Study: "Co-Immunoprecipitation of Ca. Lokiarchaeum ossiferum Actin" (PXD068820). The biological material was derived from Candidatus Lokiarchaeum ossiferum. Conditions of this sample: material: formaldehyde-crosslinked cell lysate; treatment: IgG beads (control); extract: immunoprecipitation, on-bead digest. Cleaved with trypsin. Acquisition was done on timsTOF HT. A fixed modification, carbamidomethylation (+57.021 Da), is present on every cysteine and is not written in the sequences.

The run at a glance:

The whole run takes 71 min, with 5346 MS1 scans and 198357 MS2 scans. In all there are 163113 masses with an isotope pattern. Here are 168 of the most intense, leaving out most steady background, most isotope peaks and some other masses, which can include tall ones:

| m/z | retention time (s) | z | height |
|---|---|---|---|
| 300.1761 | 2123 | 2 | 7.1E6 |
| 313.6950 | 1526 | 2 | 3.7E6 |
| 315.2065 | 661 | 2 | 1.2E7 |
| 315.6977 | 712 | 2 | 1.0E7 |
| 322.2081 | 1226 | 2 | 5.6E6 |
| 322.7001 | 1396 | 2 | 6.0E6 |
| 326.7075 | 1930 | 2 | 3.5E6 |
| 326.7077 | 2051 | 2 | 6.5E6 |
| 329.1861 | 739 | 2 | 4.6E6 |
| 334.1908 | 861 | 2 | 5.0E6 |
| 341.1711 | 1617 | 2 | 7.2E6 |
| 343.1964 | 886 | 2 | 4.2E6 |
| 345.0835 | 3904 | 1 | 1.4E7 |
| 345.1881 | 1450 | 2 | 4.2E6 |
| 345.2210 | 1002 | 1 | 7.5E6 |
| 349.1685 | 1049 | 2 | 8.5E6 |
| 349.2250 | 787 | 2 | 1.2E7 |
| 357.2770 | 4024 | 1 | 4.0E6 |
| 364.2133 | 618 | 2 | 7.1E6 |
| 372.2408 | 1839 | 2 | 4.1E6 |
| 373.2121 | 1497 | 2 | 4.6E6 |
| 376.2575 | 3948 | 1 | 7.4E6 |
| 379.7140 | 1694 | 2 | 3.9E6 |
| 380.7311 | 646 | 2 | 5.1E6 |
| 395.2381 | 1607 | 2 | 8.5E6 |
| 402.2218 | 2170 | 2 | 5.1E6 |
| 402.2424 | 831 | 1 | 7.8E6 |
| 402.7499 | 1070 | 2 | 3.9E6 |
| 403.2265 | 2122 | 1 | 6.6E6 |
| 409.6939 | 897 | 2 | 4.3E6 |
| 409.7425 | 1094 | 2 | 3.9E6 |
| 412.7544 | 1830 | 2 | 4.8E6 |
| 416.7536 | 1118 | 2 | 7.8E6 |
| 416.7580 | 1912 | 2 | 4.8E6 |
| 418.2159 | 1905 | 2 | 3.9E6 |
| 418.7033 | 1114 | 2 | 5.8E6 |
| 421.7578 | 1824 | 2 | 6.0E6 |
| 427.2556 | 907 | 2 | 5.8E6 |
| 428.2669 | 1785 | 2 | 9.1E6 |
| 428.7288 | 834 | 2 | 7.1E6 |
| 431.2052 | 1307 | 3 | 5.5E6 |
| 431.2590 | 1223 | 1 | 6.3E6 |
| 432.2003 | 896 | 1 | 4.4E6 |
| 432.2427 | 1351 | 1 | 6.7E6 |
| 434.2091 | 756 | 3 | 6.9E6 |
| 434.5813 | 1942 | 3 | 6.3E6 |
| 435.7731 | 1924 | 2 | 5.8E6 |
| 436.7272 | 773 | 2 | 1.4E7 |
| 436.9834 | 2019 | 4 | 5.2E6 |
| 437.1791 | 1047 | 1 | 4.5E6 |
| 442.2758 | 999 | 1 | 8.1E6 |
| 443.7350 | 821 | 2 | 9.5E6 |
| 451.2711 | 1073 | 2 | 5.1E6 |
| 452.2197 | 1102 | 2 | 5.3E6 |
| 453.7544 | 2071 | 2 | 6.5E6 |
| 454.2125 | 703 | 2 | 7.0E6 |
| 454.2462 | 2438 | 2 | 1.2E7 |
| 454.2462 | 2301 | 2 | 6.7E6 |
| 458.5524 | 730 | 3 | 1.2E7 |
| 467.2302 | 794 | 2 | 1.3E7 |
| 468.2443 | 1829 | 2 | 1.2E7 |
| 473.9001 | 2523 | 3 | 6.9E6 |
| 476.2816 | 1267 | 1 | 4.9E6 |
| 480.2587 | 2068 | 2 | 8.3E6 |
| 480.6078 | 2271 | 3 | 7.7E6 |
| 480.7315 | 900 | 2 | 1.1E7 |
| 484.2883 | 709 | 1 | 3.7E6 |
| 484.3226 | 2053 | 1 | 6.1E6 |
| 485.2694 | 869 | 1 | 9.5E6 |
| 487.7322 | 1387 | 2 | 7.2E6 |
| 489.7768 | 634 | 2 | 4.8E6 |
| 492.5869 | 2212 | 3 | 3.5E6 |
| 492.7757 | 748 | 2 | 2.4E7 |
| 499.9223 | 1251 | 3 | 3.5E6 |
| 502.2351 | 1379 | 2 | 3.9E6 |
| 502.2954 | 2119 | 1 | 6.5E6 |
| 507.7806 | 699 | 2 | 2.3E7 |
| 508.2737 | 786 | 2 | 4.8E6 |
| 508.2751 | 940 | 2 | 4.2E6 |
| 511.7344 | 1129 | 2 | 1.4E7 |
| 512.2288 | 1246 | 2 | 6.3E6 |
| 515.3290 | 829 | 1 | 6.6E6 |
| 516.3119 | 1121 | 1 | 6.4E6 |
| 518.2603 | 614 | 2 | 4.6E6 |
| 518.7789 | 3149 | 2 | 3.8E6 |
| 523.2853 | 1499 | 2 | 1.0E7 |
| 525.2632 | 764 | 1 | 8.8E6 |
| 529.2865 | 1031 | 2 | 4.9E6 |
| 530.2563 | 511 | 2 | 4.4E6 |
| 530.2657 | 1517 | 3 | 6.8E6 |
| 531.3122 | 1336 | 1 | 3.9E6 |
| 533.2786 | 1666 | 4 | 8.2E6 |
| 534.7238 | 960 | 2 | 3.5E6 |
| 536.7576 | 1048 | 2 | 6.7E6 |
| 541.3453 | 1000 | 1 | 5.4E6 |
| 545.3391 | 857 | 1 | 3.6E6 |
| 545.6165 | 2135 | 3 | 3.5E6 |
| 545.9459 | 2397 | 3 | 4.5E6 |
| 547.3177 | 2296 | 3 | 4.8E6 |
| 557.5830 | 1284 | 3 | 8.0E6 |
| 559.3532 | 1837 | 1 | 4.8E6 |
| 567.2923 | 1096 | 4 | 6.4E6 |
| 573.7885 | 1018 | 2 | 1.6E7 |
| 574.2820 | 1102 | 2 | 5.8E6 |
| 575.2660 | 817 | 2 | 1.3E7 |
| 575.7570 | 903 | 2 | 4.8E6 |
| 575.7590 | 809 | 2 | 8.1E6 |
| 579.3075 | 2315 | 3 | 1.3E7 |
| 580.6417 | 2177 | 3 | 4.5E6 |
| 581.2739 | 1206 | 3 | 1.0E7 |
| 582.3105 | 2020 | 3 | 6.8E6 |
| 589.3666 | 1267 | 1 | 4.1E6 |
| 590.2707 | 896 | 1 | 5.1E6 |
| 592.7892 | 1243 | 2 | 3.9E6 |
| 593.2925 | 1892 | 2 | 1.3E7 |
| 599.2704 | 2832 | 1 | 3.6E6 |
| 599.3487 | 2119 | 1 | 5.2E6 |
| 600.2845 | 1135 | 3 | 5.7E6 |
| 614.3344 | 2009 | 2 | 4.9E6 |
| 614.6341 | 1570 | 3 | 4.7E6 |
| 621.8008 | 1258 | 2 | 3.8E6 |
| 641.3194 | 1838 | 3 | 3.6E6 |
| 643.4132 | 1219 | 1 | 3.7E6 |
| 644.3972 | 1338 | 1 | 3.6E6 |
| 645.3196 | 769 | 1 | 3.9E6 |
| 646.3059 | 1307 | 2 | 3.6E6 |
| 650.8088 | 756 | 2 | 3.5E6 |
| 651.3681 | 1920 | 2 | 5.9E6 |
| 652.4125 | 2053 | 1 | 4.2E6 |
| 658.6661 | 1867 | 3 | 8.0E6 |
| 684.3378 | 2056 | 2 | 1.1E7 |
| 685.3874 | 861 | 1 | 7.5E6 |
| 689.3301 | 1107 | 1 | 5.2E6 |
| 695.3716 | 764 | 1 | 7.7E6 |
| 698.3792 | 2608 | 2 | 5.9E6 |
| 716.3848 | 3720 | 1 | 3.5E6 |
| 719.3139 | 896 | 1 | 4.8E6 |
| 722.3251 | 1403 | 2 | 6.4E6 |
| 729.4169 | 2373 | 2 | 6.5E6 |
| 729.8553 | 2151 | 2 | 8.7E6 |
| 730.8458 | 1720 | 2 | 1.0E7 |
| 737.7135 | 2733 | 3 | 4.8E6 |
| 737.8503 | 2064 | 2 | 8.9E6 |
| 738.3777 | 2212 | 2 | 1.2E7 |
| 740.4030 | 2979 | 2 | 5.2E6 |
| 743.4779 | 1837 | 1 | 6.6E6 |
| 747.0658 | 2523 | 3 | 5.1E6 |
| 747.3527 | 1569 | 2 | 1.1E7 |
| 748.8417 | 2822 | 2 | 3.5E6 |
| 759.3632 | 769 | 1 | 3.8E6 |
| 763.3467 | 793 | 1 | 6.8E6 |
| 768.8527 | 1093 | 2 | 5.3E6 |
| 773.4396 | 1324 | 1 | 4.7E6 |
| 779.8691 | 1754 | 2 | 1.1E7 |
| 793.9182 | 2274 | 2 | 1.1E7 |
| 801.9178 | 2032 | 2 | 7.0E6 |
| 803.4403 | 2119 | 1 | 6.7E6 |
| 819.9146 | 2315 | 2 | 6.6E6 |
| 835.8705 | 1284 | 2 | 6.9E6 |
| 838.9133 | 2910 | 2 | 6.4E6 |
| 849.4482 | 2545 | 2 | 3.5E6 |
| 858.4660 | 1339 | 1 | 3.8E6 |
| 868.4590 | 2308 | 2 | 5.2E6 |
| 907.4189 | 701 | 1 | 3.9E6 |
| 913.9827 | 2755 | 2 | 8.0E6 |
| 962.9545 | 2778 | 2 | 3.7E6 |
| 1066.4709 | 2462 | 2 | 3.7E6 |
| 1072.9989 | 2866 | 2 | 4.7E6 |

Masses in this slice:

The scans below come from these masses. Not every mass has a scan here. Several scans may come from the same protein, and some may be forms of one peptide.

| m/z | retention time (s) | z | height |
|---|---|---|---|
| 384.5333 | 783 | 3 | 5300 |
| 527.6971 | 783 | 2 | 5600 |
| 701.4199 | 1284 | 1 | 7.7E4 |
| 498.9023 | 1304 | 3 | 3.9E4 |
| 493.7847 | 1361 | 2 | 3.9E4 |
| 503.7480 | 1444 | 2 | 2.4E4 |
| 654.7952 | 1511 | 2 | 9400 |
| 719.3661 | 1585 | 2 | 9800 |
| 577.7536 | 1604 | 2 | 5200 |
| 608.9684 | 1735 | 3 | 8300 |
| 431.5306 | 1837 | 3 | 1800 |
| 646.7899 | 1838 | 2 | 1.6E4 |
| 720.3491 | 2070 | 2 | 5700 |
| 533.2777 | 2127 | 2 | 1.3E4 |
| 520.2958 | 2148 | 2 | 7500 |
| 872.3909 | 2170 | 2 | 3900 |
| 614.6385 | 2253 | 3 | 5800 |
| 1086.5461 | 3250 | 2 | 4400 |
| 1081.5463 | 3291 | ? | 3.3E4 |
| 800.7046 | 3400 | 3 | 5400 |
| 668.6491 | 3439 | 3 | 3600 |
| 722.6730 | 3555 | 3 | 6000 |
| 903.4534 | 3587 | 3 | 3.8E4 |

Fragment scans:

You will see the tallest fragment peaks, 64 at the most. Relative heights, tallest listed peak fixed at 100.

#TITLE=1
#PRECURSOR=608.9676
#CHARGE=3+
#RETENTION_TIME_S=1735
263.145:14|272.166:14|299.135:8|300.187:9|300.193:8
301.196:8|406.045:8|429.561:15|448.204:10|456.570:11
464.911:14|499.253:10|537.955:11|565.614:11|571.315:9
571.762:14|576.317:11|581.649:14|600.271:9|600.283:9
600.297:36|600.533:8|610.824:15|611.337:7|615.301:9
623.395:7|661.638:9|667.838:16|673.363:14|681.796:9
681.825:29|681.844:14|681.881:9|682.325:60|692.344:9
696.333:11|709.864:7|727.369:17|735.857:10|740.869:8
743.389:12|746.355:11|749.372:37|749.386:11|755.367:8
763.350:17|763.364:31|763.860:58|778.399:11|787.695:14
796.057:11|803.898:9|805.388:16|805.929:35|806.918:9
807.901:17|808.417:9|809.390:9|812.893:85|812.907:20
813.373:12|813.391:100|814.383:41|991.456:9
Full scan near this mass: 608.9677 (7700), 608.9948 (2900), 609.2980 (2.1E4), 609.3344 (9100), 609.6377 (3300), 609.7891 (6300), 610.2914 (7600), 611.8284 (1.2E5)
Proposed sequence: no reliable match

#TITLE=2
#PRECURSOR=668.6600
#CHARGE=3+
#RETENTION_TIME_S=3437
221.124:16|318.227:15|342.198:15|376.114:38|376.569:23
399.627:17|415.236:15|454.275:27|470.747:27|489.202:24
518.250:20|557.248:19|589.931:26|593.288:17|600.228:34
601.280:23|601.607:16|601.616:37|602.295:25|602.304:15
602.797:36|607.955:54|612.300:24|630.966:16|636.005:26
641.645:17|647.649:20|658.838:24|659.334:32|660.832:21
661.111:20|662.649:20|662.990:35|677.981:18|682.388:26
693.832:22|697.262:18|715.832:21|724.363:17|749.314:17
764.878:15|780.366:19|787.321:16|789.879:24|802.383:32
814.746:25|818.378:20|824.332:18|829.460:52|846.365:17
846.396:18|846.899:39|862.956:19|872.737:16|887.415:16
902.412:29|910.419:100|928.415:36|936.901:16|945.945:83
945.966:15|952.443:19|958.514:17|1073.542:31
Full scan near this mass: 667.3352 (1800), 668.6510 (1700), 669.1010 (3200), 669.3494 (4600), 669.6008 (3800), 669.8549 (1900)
Proposed sequence: IAQDEMIMNEFVEHLGK (prob. 0.99)
From: Protein pelota homolog (pelA, A0ABY6HR52)
Fragment assignments: y15 2+ at 910.419, y16 2+ at 945.945, y7 at 829.460, y10 2+ M+1 at 602.797, precursor-NH3 3+ at 662.990, y11 2+ M+1 at 659.334, y8-H2O 2+ at 470.747, y4 at 454.275, y6 at 682.388, y10 2+ at 602.295, internal-DEMI at 489.202, y11 2+ at 658.838, y12-NH3 2+ at 715.832, precursor-H2O 3+ at 662.649, b5 at 557.248, y13-NH3 2+ at 780.366, y14 2+ at 846.396, y10-H2O 2+ at 593.288, y12 2+ at 724.363, y8 at 958.514, y16 3+ at 630.966, y7 2+ at 415.236

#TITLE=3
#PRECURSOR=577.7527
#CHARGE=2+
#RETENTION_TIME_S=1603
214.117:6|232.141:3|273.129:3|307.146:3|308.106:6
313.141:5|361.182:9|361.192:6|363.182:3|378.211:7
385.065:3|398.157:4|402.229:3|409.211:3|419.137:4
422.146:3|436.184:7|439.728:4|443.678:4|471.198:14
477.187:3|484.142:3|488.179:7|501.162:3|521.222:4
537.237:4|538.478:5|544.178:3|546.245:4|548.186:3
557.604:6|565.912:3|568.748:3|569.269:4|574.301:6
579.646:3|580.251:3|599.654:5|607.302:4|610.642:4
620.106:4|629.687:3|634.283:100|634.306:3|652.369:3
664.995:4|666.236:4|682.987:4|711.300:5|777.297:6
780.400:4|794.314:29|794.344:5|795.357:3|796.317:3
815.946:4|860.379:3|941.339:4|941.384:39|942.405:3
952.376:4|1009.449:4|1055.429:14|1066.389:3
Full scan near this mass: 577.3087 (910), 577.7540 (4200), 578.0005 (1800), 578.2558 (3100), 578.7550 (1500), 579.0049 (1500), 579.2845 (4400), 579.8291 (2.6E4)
Proposed sequence: VNFCPTCEK (prob. 0.99)
From: Transcription factor S (NEF87_001564, A0ABY6HP41)
Fragment assignments: y5 at 634.283, y7 at 941.384, y6 at 794.314, y8 at 1055.429, y7 2+ at 471.198, b3 at 361.182, y3 at 436.184, internal-PTCE at 488.179, b2 at 214.117, internal-FC at 308.106, y6-NH3 at 777.297, y4 at 537.237, b4 at 521.222, internal-NFC at 422.146, precursor-H2O 2+ at 568.748

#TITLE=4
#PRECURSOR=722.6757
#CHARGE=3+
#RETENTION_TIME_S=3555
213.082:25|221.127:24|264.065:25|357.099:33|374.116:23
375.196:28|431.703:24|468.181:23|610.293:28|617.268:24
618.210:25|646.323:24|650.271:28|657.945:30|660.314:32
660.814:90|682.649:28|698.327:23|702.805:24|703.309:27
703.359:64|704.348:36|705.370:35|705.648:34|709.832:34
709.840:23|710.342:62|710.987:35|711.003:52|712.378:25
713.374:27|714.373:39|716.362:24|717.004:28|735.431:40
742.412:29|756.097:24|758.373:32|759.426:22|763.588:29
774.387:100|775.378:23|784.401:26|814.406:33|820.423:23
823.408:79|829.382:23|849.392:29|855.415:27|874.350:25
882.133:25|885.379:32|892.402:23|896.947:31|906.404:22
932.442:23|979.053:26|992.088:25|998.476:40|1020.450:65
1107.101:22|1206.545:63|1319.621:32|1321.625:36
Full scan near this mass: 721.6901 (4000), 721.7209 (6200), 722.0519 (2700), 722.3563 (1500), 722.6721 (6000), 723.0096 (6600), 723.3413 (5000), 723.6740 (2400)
Proposed sequence: GNDSFNLVLWDMAGQSHFK (prob. 0.99)
From: GTP-binding protein (NEF87_004000, A0ABY6HW30)
Fragment assignments: y7 at 774.387, y14 2+ at 823.408, y9 at 1020.450, y6 at 703.359, y10 at 1206.545, y14-H2O 2+ at 814.406, b4-NH3 at 357.099, y11 2+ at 660.314, y11 at 1319.621, y15 2+ at 896.947, precursor-NH3 3+ at 717.004, b6-NH3 at 618.210, y5 at 646.323, b8-H2O at 829.382, y12 2+ at 709.840

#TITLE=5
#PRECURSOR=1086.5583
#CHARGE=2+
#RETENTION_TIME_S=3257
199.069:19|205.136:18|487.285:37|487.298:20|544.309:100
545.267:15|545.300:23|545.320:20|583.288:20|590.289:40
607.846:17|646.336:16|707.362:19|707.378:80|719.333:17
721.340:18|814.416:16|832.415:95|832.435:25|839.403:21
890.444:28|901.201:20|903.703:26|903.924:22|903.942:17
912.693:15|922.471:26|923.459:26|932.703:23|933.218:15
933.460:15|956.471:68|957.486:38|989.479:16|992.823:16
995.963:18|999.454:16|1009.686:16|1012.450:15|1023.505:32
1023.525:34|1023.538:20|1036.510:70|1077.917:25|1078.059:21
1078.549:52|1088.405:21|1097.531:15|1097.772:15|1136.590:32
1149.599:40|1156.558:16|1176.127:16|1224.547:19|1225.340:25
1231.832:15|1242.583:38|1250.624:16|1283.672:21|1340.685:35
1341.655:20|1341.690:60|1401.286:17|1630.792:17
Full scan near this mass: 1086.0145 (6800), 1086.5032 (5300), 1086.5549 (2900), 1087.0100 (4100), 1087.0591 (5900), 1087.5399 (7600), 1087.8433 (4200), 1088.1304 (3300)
Proposed sequence: IFAGSNEIGFITSGAYGPSVGK (prob. 0.99)
From: aminomethyltransferase (NEF87_002430, A0ABY6HRW2)
Fragment assignments: y6 at 544.309, b8 at 832.415, y7 at 707.378, b10 at 1036.510, y20 2+ at 956.471, b6 at 590.289, b11 at 1149.599, y5 at 487.285, y14 at 1340.685, y11 at 1023.505, y12 at 1136.590, y10 at 922.471, y13 at 1283.672, b7 at 719.333, b8-H2O at 814.416, b12 at 1250.624

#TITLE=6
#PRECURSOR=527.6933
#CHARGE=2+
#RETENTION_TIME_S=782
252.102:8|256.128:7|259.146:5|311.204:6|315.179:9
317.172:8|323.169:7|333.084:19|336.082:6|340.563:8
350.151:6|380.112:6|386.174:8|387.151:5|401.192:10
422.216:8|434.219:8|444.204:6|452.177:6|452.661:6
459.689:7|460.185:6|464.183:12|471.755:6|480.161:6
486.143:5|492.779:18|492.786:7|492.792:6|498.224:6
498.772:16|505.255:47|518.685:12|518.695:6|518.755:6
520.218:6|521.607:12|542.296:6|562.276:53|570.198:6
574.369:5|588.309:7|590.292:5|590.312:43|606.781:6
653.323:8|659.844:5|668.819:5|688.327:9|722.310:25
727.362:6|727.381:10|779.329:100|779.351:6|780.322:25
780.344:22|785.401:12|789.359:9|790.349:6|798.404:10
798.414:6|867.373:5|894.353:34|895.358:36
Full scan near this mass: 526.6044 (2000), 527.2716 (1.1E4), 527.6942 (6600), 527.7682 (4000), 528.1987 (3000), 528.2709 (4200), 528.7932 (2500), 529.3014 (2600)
Proposed sequence: CDGCGACVR (prob. 0.99)
From: Ion-translocating oxidoreductase complex subunit B (NEF87_000183, A0ABY6HK50)
Fragment assignments: y7 at 779.329, y5 at 562.276, y4 at 505.255, y8 M+1 at 895.358, y8 at 894.353, y6 at 722.310, b3 at 333.084, y3 at 434.219, precursor-H2O 2+ at 518.695

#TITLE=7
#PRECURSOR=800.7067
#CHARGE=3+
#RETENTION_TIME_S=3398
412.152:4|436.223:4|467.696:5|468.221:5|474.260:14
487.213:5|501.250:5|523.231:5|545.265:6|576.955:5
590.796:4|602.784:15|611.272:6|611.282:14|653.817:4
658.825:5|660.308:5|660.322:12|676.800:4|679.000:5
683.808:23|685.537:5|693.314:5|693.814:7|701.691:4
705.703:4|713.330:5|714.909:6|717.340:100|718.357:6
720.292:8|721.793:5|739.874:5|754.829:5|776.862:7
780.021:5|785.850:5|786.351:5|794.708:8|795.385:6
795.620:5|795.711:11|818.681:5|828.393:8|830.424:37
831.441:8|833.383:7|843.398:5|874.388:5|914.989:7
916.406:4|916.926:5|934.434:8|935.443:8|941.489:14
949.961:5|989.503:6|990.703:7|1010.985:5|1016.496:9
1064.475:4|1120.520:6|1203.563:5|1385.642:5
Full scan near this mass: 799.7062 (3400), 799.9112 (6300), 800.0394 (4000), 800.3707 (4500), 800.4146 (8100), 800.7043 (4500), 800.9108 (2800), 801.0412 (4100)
Proposed sequence: DRMTTDITWTYWIGGEPTEK (prob. 0.99)
From: Xaa-Pro dipeptidase (NEF87_002979, A0ABY6HW64)
Fragment assignments: y7 at 717.340, y8 at 830.424, b11-H2O 2+ at 683.808, y4 at 474.260, b10 2+ at 611.282, y6 at 660.322, y9 at 1016.496, b8 M+1 at 935.443, b6 at 720.292, b8 at 934.434, precursor-H2O 3+ at 794.708, b12-H2O 2+ at 776.862, b7 at 833.383, b9 at 1120.520, b10-H2O at 1203.563, b12 2+ M+1 at 786.351, b12 2+ at 785.850, b8-H2O at 916.406

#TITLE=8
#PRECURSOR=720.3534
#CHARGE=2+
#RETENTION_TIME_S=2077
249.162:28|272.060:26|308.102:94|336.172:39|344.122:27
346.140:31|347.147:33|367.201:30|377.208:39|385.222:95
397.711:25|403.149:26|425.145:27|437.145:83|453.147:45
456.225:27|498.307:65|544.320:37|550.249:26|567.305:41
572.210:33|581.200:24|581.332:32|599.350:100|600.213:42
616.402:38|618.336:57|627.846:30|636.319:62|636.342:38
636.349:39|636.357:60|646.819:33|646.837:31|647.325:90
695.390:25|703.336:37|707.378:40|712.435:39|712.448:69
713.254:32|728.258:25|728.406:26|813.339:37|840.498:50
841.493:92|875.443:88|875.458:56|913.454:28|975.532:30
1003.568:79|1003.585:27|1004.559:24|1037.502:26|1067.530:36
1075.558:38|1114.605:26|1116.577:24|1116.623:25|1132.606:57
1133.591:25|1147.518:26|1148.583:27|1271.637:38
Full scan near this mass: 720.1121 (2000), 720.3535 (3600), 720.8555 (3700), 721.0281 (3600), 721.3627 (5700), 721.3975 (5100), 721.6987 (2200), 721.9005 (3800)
Proposed sequence: FCEYGAITIHTK (prob. 0.99)
From: Ion-translocating oxidoreductase complex subunit B (NEF87_000183, A0ABY6HK50)
Fragment assignments: y5 at 599.350, y3 at 385.222, b2 at 308.102, b3 at 437.145, y9 at 1003.568, y4 at 498.307, y10 at 1132.606, y8 at 840.498, internal-CEY at 453.147, b4 at 600.213, y6 at 712.435, y11 2+ at 646.819, y5-H2O at 581.332, y10-H2O at 1114.605, b6 at 728.258

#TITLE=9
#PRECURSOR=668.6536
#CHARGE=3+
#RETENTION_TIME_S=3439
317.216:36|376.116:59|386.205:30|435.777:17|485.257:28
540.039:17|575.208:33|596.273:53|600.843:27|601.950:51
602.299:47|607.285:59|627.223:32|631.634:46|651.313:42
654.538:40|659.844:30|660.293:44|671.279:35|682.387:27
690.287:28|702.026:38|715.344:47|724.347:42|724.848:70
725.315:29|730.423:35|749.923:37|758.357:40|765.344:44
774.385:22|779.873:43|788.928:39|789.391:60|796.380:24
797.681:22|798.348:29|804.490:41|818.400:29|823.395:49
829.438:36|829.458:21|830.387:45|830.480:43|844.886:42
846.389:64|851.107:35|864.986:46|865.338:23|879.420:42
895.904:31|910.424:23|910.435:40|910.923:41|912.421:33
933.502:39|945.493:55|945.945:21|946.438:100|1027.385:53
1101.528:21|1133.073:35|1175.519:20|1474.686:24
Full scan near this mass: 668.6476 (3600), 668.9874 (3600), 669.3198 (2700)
Same precursor as scan 2 and at about the same time. Shared peaks include that scan's y6, y7, y10 2+, y12 2+, y14 2+, y15 2+ and y16 2+.
Proposed sequence: IAQDEMIMNEFVEHLGK (prob. 0.99)
From: Protein pelota homolog (pelA, A0ABY6HR52)
Fragment assignments: y12 2+ M+1 at 724.848, y14 2+ at 846.389, y15 3+ at 607.285, y12-H2O 2+ at 715.344, y10 2+ at 602.299, y13-H2O 2+ at 779.873, y12 2+ at 724.347, y15 2+ M+1 at 910.923, y3 at 317.216, b6-NH3 at 671.279, y6 at 682.387, y15 2+ at 910.424, y7 at 829.458, y16 2+ at 945.945, b10 at 1175.519

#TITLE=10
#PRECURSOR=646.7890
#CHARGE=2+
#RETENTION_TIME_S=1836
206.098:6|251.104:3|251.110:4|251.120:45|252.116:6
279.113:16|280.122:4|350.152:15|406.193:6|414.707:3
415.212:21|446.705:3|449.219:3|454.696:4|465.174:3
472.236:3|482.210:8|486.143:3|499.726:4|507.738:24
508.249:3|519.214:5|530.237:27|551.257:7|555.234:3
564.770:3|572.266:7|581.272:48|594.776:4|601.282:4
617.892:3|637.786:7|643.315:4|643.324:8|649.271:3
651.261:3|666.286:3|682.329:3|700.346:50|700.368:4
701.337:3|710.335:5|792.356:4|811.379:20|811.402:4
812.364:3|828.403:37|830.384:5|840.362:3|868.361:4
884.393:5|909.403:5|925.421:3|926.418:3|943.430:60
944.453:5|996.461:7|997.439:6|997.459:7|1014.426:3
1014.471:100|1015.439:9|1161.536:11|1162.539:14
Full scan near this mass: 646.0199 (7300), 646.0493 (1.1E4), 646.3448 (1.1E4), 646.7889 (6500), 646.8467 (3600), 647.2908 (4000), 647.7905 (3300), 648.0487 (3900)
Proposed sequence: MFADQGIDHMK (prob. 0.99)
From: Xaa-Pro dipeptidase (NEF87_002979, A0ABY6HW64)
Fragment assignments: y9 at 1014.471, y8 at 943.430, y6 at 700.346, y10 2+ at 581.272, a2 at 251.120, y7 at 828.403, y4 at 530.237, y9 2+ at 507.738, y3 at 415.212, y7-NH3 at 811.379, b2 at 279.113, b3 at 350.152, y10 M+1 at 1162.539, y10 at 1161.536, b9 at 1015.439, y5 at 643.324, y10-H2O 2+ at 572.266, y9-H2O M+1 at 997.459, precursor-H2O 2+ at 637.786, y9-H2O at 996.461, y7-NH3 2+ at 406.193, y8-H2O at 925.421, y8-H2O M+1 at 926.418, y6-H2O at 682.329, y7 2+ at 414.707

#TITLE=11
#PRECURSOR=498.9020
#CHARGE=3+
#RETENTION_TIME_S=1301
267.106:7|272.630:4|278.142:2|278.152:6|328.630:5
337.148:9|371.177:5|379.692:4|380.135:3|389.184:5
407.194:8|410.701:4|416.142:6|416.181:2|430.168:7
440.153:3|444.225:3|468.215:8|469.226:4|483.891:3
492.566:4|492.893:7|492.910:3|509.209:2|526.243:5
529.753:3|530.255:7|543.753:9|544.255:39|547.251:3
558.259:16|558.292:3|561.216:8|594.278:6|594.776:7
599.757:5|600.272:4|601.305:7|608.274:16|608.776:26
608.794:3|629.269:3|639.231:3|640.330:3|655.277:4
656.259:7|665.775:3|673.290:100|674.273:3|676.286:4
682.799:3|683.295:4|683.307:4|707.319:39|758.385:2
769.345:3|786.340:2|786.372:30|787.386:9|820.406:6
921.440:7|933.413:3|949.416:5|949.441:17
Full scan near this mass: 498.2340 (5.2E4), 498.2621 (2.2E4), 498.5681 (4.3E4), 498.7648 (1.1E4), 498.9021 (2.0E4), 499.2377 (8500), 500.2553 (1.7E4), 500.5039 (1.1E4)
Proposed sequence: none found

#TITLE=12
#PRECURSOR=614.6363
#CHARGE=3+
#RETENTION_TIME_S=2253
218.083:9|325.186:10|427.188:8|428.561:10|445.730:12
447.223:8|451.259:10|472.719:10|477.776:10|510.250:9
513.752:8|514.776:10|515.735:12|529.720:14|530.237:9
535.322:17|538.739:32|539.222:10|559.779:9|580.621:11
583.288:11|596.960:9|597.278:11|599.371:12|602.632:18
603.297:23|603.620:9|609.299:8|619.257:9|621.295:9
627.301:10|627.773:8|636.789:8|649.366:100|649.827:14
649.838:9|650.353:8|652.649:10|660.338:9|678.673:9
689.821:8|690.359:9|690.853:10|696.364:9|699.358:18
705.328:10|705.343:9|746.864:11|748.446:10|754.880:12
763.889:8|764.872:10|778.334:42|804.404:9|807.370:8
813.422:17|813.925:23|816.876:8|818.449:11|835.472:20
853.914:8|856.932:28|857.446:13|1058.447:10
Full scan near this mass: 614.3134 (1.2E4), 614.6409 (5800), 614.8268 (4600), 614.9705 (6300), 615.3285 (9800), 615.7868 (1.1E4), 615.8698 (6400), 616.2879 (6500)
Proposed sequence: ESVEVHDPNSVNFLQK (prob. 0.99)
From: THUMP domain-containing protein (NEF87_002427, A0ABY6HRJ9)
Fragment assignments: y5 at 649.366, b7-H2O at 778.334, b10-H2O 2+ at 538.739, y15 2+ at 856.932, y14 2+ M+1 at 813.925, y7 at 835.472, y12 2+ at 699.358, y4 at 535.322, y14 2+ at 813.422, y11 2+ at 649.827, y13-H2O 2+ at 754.880, b11 2+ at 597.278, y7-NH3 at 818.449, y5 2+ at 325.186, y6 at 748.446, y9-H2O 2+ at 514.776, b10-NH3 2+ at 539.222, y12-NH3 2+ at 690.853, y12-H2O 2+ at 690.359, y14-H2O 2+ at 804.404, y13 2+ at 763.889, b4-H2O at 427.188

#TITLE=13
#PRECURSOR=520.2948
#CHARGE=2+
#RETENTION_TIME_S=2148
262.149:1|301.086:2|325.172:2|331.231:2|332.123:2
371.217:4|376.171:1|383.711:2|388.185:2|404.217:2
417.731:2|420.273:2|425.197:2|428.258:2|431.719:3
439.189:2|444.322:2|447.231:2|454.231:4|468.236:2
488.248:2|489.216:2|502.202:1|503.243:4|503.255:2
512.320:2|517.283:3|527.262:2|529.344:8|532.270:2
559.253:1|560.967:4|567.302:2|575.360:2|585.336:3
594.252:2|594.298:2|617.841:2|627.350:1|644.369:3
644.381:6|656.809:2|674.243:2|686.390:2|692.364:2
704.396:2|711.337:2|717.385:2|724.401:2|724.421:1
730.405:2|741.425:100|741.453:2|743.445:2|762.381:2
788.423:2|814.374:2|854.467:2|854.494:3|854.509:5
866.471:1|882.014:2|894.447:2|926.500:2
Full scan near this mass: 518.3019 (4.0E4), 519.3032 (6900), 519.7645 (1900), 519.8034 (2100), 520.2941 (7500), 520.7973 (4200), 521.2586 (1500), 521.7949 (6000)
Proposed sequence: ANIPDQIIR (prob. 0.90)
From: Xaa-Pro dipeptidase (NEF87_002979, A0ABY6HW64)
Fragment assignments: y6 at 741.425, y4 at 529.344, y7 at 854.509, internal-IPDQ at 454.231, y6 2+ at 371.217, y5 at 644.369, y6-NH3 at 724.401, y4-NH3 at 512.320, y5-NH3 at 627.350

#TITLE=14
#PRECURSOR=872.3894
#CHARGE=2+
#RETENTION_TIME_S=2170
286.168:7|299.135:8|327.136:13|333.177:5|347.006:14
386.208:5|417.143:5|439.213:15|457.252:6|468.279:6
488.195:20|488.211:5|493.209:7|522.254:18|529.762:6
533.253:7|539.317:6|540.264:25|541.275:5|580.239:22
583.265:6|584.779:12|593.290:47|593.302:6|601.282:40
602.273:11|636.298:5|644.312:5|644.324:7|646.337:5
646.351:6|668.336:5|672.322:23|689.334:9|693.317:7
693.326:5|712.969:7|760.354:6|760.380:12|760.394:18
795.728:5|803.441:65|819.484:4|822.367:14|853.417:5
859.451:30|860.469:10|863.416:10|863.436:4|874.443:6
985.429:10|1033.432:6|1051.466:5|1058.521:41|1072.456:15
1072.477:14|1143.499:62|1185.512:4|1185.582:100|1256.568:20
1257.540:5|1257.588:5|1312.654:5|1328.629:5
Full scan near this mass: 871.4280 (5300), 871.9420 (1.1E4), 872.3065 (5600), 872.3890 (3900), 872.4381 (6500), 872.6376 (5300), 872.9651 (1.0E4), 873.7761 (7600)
Proposed sequence: TGEEAIASYEISCDAK (prob. 0.99)
From: aminomethyltransferase (NEF87_002430, A0ABY6HRW2)
Fragment assignments: y10 at 1143.499, b6 at 601.282, b7 at 672.322, y5 at 580.239, y11 at 1256.568, b5 at 488.195, y9 at 1072.456, y7 at 822.367, y8 at 985.429, y4 at 493.209, a7 at 644.324, b10-H2O at 1033.432, b6-H2O at 583.265, b10 at 1051.466, y3 at 333.177, y6 at 693.326

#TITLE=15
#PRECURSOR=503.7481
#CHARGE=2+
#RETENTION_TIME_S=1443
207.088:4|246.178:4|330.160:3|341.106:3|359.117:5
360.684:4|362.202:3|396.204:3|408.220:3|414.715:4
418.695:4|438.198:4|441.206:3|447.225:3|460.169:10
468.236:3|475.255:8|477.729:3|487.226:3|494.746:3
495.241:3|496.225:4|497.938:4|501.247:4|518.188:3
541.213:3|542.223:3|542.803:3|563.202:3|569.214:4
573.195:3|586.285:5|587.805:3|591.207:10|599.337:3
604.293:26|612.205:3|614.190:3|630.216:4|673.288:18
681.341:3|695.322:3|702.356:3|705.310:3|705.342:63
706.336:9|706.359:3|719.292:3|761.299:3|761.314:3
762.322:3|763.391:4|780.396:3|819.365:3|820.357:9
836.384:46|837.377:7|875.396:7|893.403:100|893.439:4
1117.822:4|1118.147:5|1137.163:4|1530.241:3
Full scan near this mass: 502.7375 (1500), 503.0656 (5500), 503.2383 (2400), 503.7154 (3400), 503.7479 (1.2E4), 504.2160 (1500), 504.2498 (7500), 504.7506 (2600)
Proposed sequence: LGMTENDVK (prob. 0.99)
From: Xaa-Pro dipeptidase (NEF87_002979, A0ABY6HW64)
Fragment assignments: y8 at 893.403, y6 at 705.342, y7 at 836.384, y5 at 604.293, internal-TEND at 460.169, y4 at 475.255, y8-H2O at 875.396, y5-H2O at 586.285, internal-END at 359.117, y8-H2O 2+ at 438.198, y7 2+ at 418.695, precursor-H2O 2+ at 494.746, b7 at 761.314

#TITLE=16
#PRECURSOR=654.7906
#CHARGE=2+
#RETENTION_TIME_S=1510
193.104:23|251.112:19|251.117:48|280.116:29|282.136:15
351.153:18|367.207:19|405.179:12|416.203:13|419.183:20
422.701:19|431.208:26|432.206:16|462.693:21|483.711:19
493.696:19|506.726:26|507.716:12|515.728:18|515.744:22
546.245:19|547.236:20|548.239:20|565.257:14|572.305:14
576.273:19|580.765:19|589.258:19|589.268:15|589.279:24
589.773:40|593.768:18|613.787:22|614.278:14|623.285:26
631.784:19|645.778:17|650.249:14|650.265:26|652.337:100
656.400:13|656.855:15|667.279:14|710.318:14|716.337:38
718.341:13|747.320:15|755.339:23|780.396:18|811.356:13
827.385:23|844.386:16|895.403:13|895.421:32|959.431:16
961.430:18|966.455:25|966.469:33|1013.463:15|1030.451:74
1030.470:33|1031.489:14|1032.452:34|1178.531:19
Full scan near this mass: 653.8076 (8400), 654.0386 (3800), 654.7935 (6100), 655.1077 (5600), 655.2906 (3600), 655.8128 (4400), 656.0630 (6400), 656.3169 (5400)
Against scan 10, the neutral mass is about 16.00 Da heavier. Shifted by that mass, divided by the ion's charge: scan 10's y3 to 431.208, y4 to 546.245, y6 to 716.337, y7 2+ to 422.701, y8 to 959.431.
Proposed sequence: MFADQGIDHM[+15.9949]K (prob. 0.98)
From: Xaa-Pro dipeptidase (NEF87_002979, A0ABY6HW64)
Fragment assignments: y6-CH4SO at 652.337, a2 at 251.117, y6 at 716.337, y9 at 1030.470, y9-CH4SO at 966.469, y3 at 431.208, y9-H2O 2+ at 506.726, b6 at 650.265, y7-NH3 at 827.385, y4 at 546.245, y10-NH3 2+ at 580.765, y3-CH4SO at 367.207, y7 2+ at 422.701, y9 2+ at 515.728, y7-CH4SO at 780.396, precursor-H2O 2+ at 645.778, y7 at 844.386, y8 at 959.431, y10 2+ at 589.268

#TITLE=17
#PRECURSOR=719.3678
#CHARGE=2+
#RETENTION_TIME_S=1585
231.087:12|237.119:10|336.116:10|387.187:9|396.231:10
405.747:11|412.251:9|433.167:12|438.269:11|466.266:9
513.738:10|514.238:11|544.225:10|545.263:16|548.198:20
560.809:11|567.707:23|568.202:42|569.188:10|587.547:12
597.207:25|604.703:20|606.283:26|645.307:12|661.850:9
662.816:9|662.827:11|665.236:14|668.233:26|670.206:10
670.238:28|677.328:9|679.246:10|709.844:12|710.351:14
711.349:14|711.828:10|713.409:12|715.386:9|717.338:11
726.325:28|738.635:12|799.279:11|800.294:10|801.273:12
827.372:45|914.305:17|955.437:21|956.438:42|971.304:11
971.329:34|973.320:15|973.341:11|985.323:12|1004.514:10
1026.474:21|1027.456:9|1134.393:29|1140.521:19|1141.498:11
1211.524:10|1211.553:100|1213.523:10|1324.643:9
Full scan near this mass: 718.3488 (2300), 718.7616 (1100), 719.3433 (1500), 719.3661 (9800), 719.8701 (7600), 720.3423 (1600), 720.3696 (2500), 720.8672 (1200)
Proposed sequence: IIANAQTYETEGK (prob. 0.99)
From: aminomethyltransferase (NEF87_002430, A0ABY6HRW2)
Fragment assignments: y11 at 1211.553, y7 at 827.372, y6 at 726.325, y11 2+ at 606.283, y8 at 955.437, y9 at 1026.474, y10 at 1140.521, y5-H2O at 545.263, precursor-H2O 2+ at 710.351, y12 2+ at 662.827, y9 2+ M+1 at 514.238, b9 at 1004.514, y9 2+ at 513.738, y12 at 1324.643, b4 at 412.251, b5-NH3 at 466.266

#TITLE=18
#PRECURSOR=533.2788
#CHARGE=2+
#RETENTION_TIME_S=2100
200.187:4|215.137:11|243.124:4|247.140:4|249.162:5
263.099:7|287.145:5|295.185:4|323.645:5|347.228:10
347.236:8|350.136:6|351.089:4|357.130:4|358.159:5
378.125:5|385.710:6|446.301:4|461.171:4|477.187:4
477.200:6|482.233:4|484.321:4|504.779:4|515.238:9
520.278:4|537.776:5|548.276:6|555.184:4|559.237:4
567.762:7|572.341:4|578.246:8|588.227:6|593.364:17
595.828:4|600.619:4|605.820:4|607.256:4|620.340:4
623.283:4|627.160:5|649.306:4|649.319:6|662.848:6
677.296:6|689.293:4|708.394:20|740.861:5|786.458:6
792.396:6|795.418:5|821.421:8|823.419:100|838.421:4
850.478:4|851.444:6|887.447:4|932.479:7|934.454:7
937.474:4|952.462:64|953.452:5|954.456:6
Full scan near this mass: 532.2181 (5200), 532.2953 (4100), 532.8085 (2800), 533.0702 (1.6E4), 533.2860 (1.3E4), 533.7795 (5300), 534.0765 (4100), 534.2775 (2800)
Proposed sequence: LEDDFVVTK (prob. 0.99)
From: Xaa-Pro dipeptidase (NEF87_002979, A0ABY6HW64)
Fragment assignments: y7 at 823.419, y8 at 952.462, y6 at 708.394, y5 at 593.364, a2 at 215.137, y3 at 347.228, y8-H2O at 934.454, internal-DDFV at 477.200, b3 at 358.159, y4 at 446.301

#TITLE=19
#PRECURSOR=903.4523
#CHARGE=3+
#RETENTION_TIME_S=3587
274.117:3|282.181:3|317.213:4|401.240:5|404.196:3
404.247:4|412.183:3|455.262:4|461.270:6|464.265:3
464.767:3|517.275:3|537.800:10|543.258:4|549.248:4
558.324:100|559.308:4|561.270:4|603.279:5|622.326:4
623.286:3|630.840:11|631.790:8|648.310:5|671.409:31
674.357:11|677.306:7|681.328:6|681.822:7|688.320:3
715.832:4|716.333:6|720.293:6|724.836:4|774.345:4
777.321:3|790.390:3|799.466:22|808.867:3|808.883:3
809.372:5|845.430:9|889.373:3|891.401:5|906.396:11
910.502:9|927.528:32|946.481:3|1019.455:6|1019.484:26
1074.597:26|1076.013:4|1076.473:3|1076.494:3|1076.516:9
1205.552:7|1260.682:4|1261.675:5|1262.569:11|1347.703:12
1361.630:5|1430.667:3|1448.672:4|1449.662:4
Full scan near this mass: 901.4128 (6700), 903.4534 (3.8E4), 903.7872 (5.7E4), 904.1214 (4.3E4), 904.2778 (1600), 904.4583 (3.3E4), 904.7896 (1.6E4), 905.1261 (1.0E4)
Proposed sequence: unidentified

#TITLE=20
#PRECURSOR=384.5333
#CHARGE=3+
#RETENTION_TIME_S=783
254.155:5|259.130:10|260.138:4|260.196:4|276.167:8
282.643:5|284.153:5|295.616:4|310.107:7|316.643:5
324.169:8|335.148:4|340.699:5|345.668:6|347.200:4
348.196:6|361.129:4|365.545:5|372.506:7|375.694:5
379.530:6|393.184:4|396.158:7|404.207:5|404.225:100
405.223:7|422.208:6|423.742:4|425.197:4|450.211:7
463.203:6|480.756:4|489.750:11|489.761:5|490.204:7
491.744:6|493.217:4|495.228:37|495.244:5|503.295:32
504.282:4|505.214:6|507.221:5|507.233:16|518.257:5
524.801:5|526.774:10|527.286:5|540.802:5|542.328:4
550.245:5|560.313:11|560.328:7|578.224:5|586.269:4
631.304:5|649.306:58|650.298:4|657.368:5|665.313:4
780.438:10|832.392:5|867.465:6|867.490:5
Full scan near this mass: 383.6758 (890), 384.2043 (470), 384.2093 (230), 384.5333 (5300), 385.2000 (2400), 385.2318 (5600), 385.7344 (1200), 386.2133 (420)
Proposed sequence: VSHGNPGVGATR (prob. 0.99)
From: Small ribosomal subunit protein uS19 (rps19p, A0ABY6HXI8)
Fragment assignments: y4 at 404.225, b7 at 649.306, b5 at 495.228, y5 at 503.295, y6 at 560.313, y11 2+ at 526.774, y2 at 276.167, b3 at 324.169, y11-NH3 2+ at 518.257, b7-NH3 2+ at 316.643, b7-H2O at 631.304, y7 at 657.368, y3 at 347.200

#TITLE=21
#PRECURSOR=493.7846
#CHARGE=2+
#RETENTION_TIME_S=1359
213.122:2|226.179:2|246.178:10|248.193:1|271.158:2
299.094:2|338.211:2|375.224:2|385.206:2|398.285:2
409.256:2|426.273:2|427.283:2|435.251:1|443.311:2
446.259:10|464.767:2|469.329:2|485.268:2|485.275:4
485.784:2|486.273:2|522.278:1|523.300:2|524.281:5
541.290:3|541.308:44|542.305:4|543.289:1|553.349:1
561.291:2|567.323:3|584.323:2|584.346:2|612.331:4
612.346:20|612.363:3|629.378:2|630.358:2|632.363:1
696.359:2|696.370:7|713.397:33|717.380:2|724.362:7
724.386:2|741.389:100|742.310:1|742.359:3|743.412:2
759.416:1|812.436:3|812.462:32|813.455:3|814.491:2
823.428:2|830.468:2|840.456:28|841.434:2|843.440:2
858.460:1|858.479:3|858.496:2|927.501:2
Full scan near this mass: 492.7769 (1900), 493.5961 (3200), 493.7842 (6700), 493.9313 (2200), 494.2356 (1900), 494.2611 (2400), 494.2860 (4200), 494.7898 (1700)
Proposed sequence: RLGVDAEVK (prob. 0.99)
From: Xaa-Pro dipeptidase (NEF87_002979, A0ABY6HW64)
Fragment assignments: b7 at 741.389, b5 at 541.308, a7 at 713.397, a8 at 812.462, b8 at 840.456, b6 at 612.346, y4 at 446.259, y2 at 246.178, b7-NH3 at 724.362, b5-NH3 at 524.281, precursor-NH3 2+ at 485.275, y7 at 717.380, y5 at 561.291, b5 2+ at 271.158, b8-NH3 at 823.428, y8 at 830.468, y3 at 375.224, b4-NH3 at 409.256, internal-LGVD at 385.206, b5-H2O at 523.300

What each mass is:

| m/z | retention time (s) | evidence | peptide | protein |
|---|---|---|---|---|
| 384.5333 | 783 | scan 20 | VSHGNPGVGATR | rps19p |
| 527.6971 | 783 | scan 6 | CDGCGACVR | Ion-translocating oxidoreductase complex subunit B (A0ABY6HK50) |
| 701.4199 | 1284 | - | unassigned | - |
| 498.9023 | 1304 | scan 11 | unassigned | - |
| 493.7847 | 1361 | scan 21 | RLGVDAEVK | Xaa-Pro dipeptidase (A0ABY6HW64) |
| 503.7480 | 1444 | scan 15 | LGMTENDVK | Xaa-Pro dipeptidase (A0ABY6HW64) |
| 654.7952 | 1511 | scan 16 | MFADQGIDHM[+15.9949]K | Xaa-Pro dipeptidase (A0ABY6HW64) |
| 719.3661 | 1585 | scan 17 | IIANAQTYETEGK | aminomethyltransferase (A0ABY6HRW2) |
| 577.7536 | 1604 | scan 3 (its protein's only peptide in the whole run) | VNFCPTCEK | Transcription factor S (A0ABY6HP41) (rests on one peptide) |
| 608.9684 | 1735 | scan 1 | unassigned | - |
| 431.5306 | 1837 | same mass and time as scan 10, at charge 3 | MFADQGIDHMK | Xaa-Pro dipeptidase (A0ABY6HW64) |
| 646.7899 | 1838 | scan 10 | MFADQGIDHMK | Xaa-Pro dipeptidase (A0ABY6HW64) |
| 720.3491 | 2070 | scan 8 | FCEYGAITIHTK | Ion-translocating oxidoreductase complex subunit B (A0ABY6HK50) |
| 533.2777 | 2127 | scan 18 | LEDDFVVTK | Xaa-Pro dipeptidase (A0ABY6HW64) |
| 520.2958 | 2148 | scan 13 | ANIPDQIIR | Xaa-Pro dipeptidase (A0ABY6HW64) |
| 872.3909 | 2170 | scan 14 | TGEEAIASYEISCDAK | aminomethyltransferase (A0ABY6HRW2) |
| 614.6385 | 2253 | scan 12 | ESVEVHDPNSVNFLQK | THUMP domain-containing protein (A0ABY6HRJ9) |
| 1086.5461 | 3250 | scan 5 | IFAGSNEIGFITSGAYGPSVGK | aminomethyltransferase (A0ABY6HRW2) |
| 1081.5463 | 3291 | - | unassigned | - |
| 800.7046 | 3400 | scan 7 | DRMTTDITWTYWIGGEPTEK | Xaa-Pro dipeptidase (A0ABY6HW64) |
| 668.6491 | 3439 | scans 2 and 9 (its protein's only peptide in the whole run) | IAQDEMIMNEFVEHLGK | pelA (rests on one peptide) |
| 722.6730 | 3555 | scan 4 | GNDSFNLVLWDMAGQSHFK | GTP-binding protein (A0ABY6HW30) |
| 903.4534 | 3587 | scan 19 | unassigned | - |

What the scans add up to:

- Scans 5, 14 and 17: 3 peptides of aminomethyltransferase (NEF87_002430, A0ABY6HRW2). These scans cover residues 113-125, 207-222 and 318-339 of its 379 residues.
- Scans 6 and 8: 2 peptides of Ion-translocating oxidoreductase complex subunit B (NEF87_000183, A0ABY6HK50). These scans cover residues 97-117 of its 181 residues.
- Scans 7, 10, 13, 15, 16, 18 and 21: 6 peptides of Xaa-Pro dipeptidase (NEF87_002979, A0ABY6HW64). These scans cover residues 71-79, 179-187, 238-257, 282-290, 292-302 and 355-363 of its 379 residues.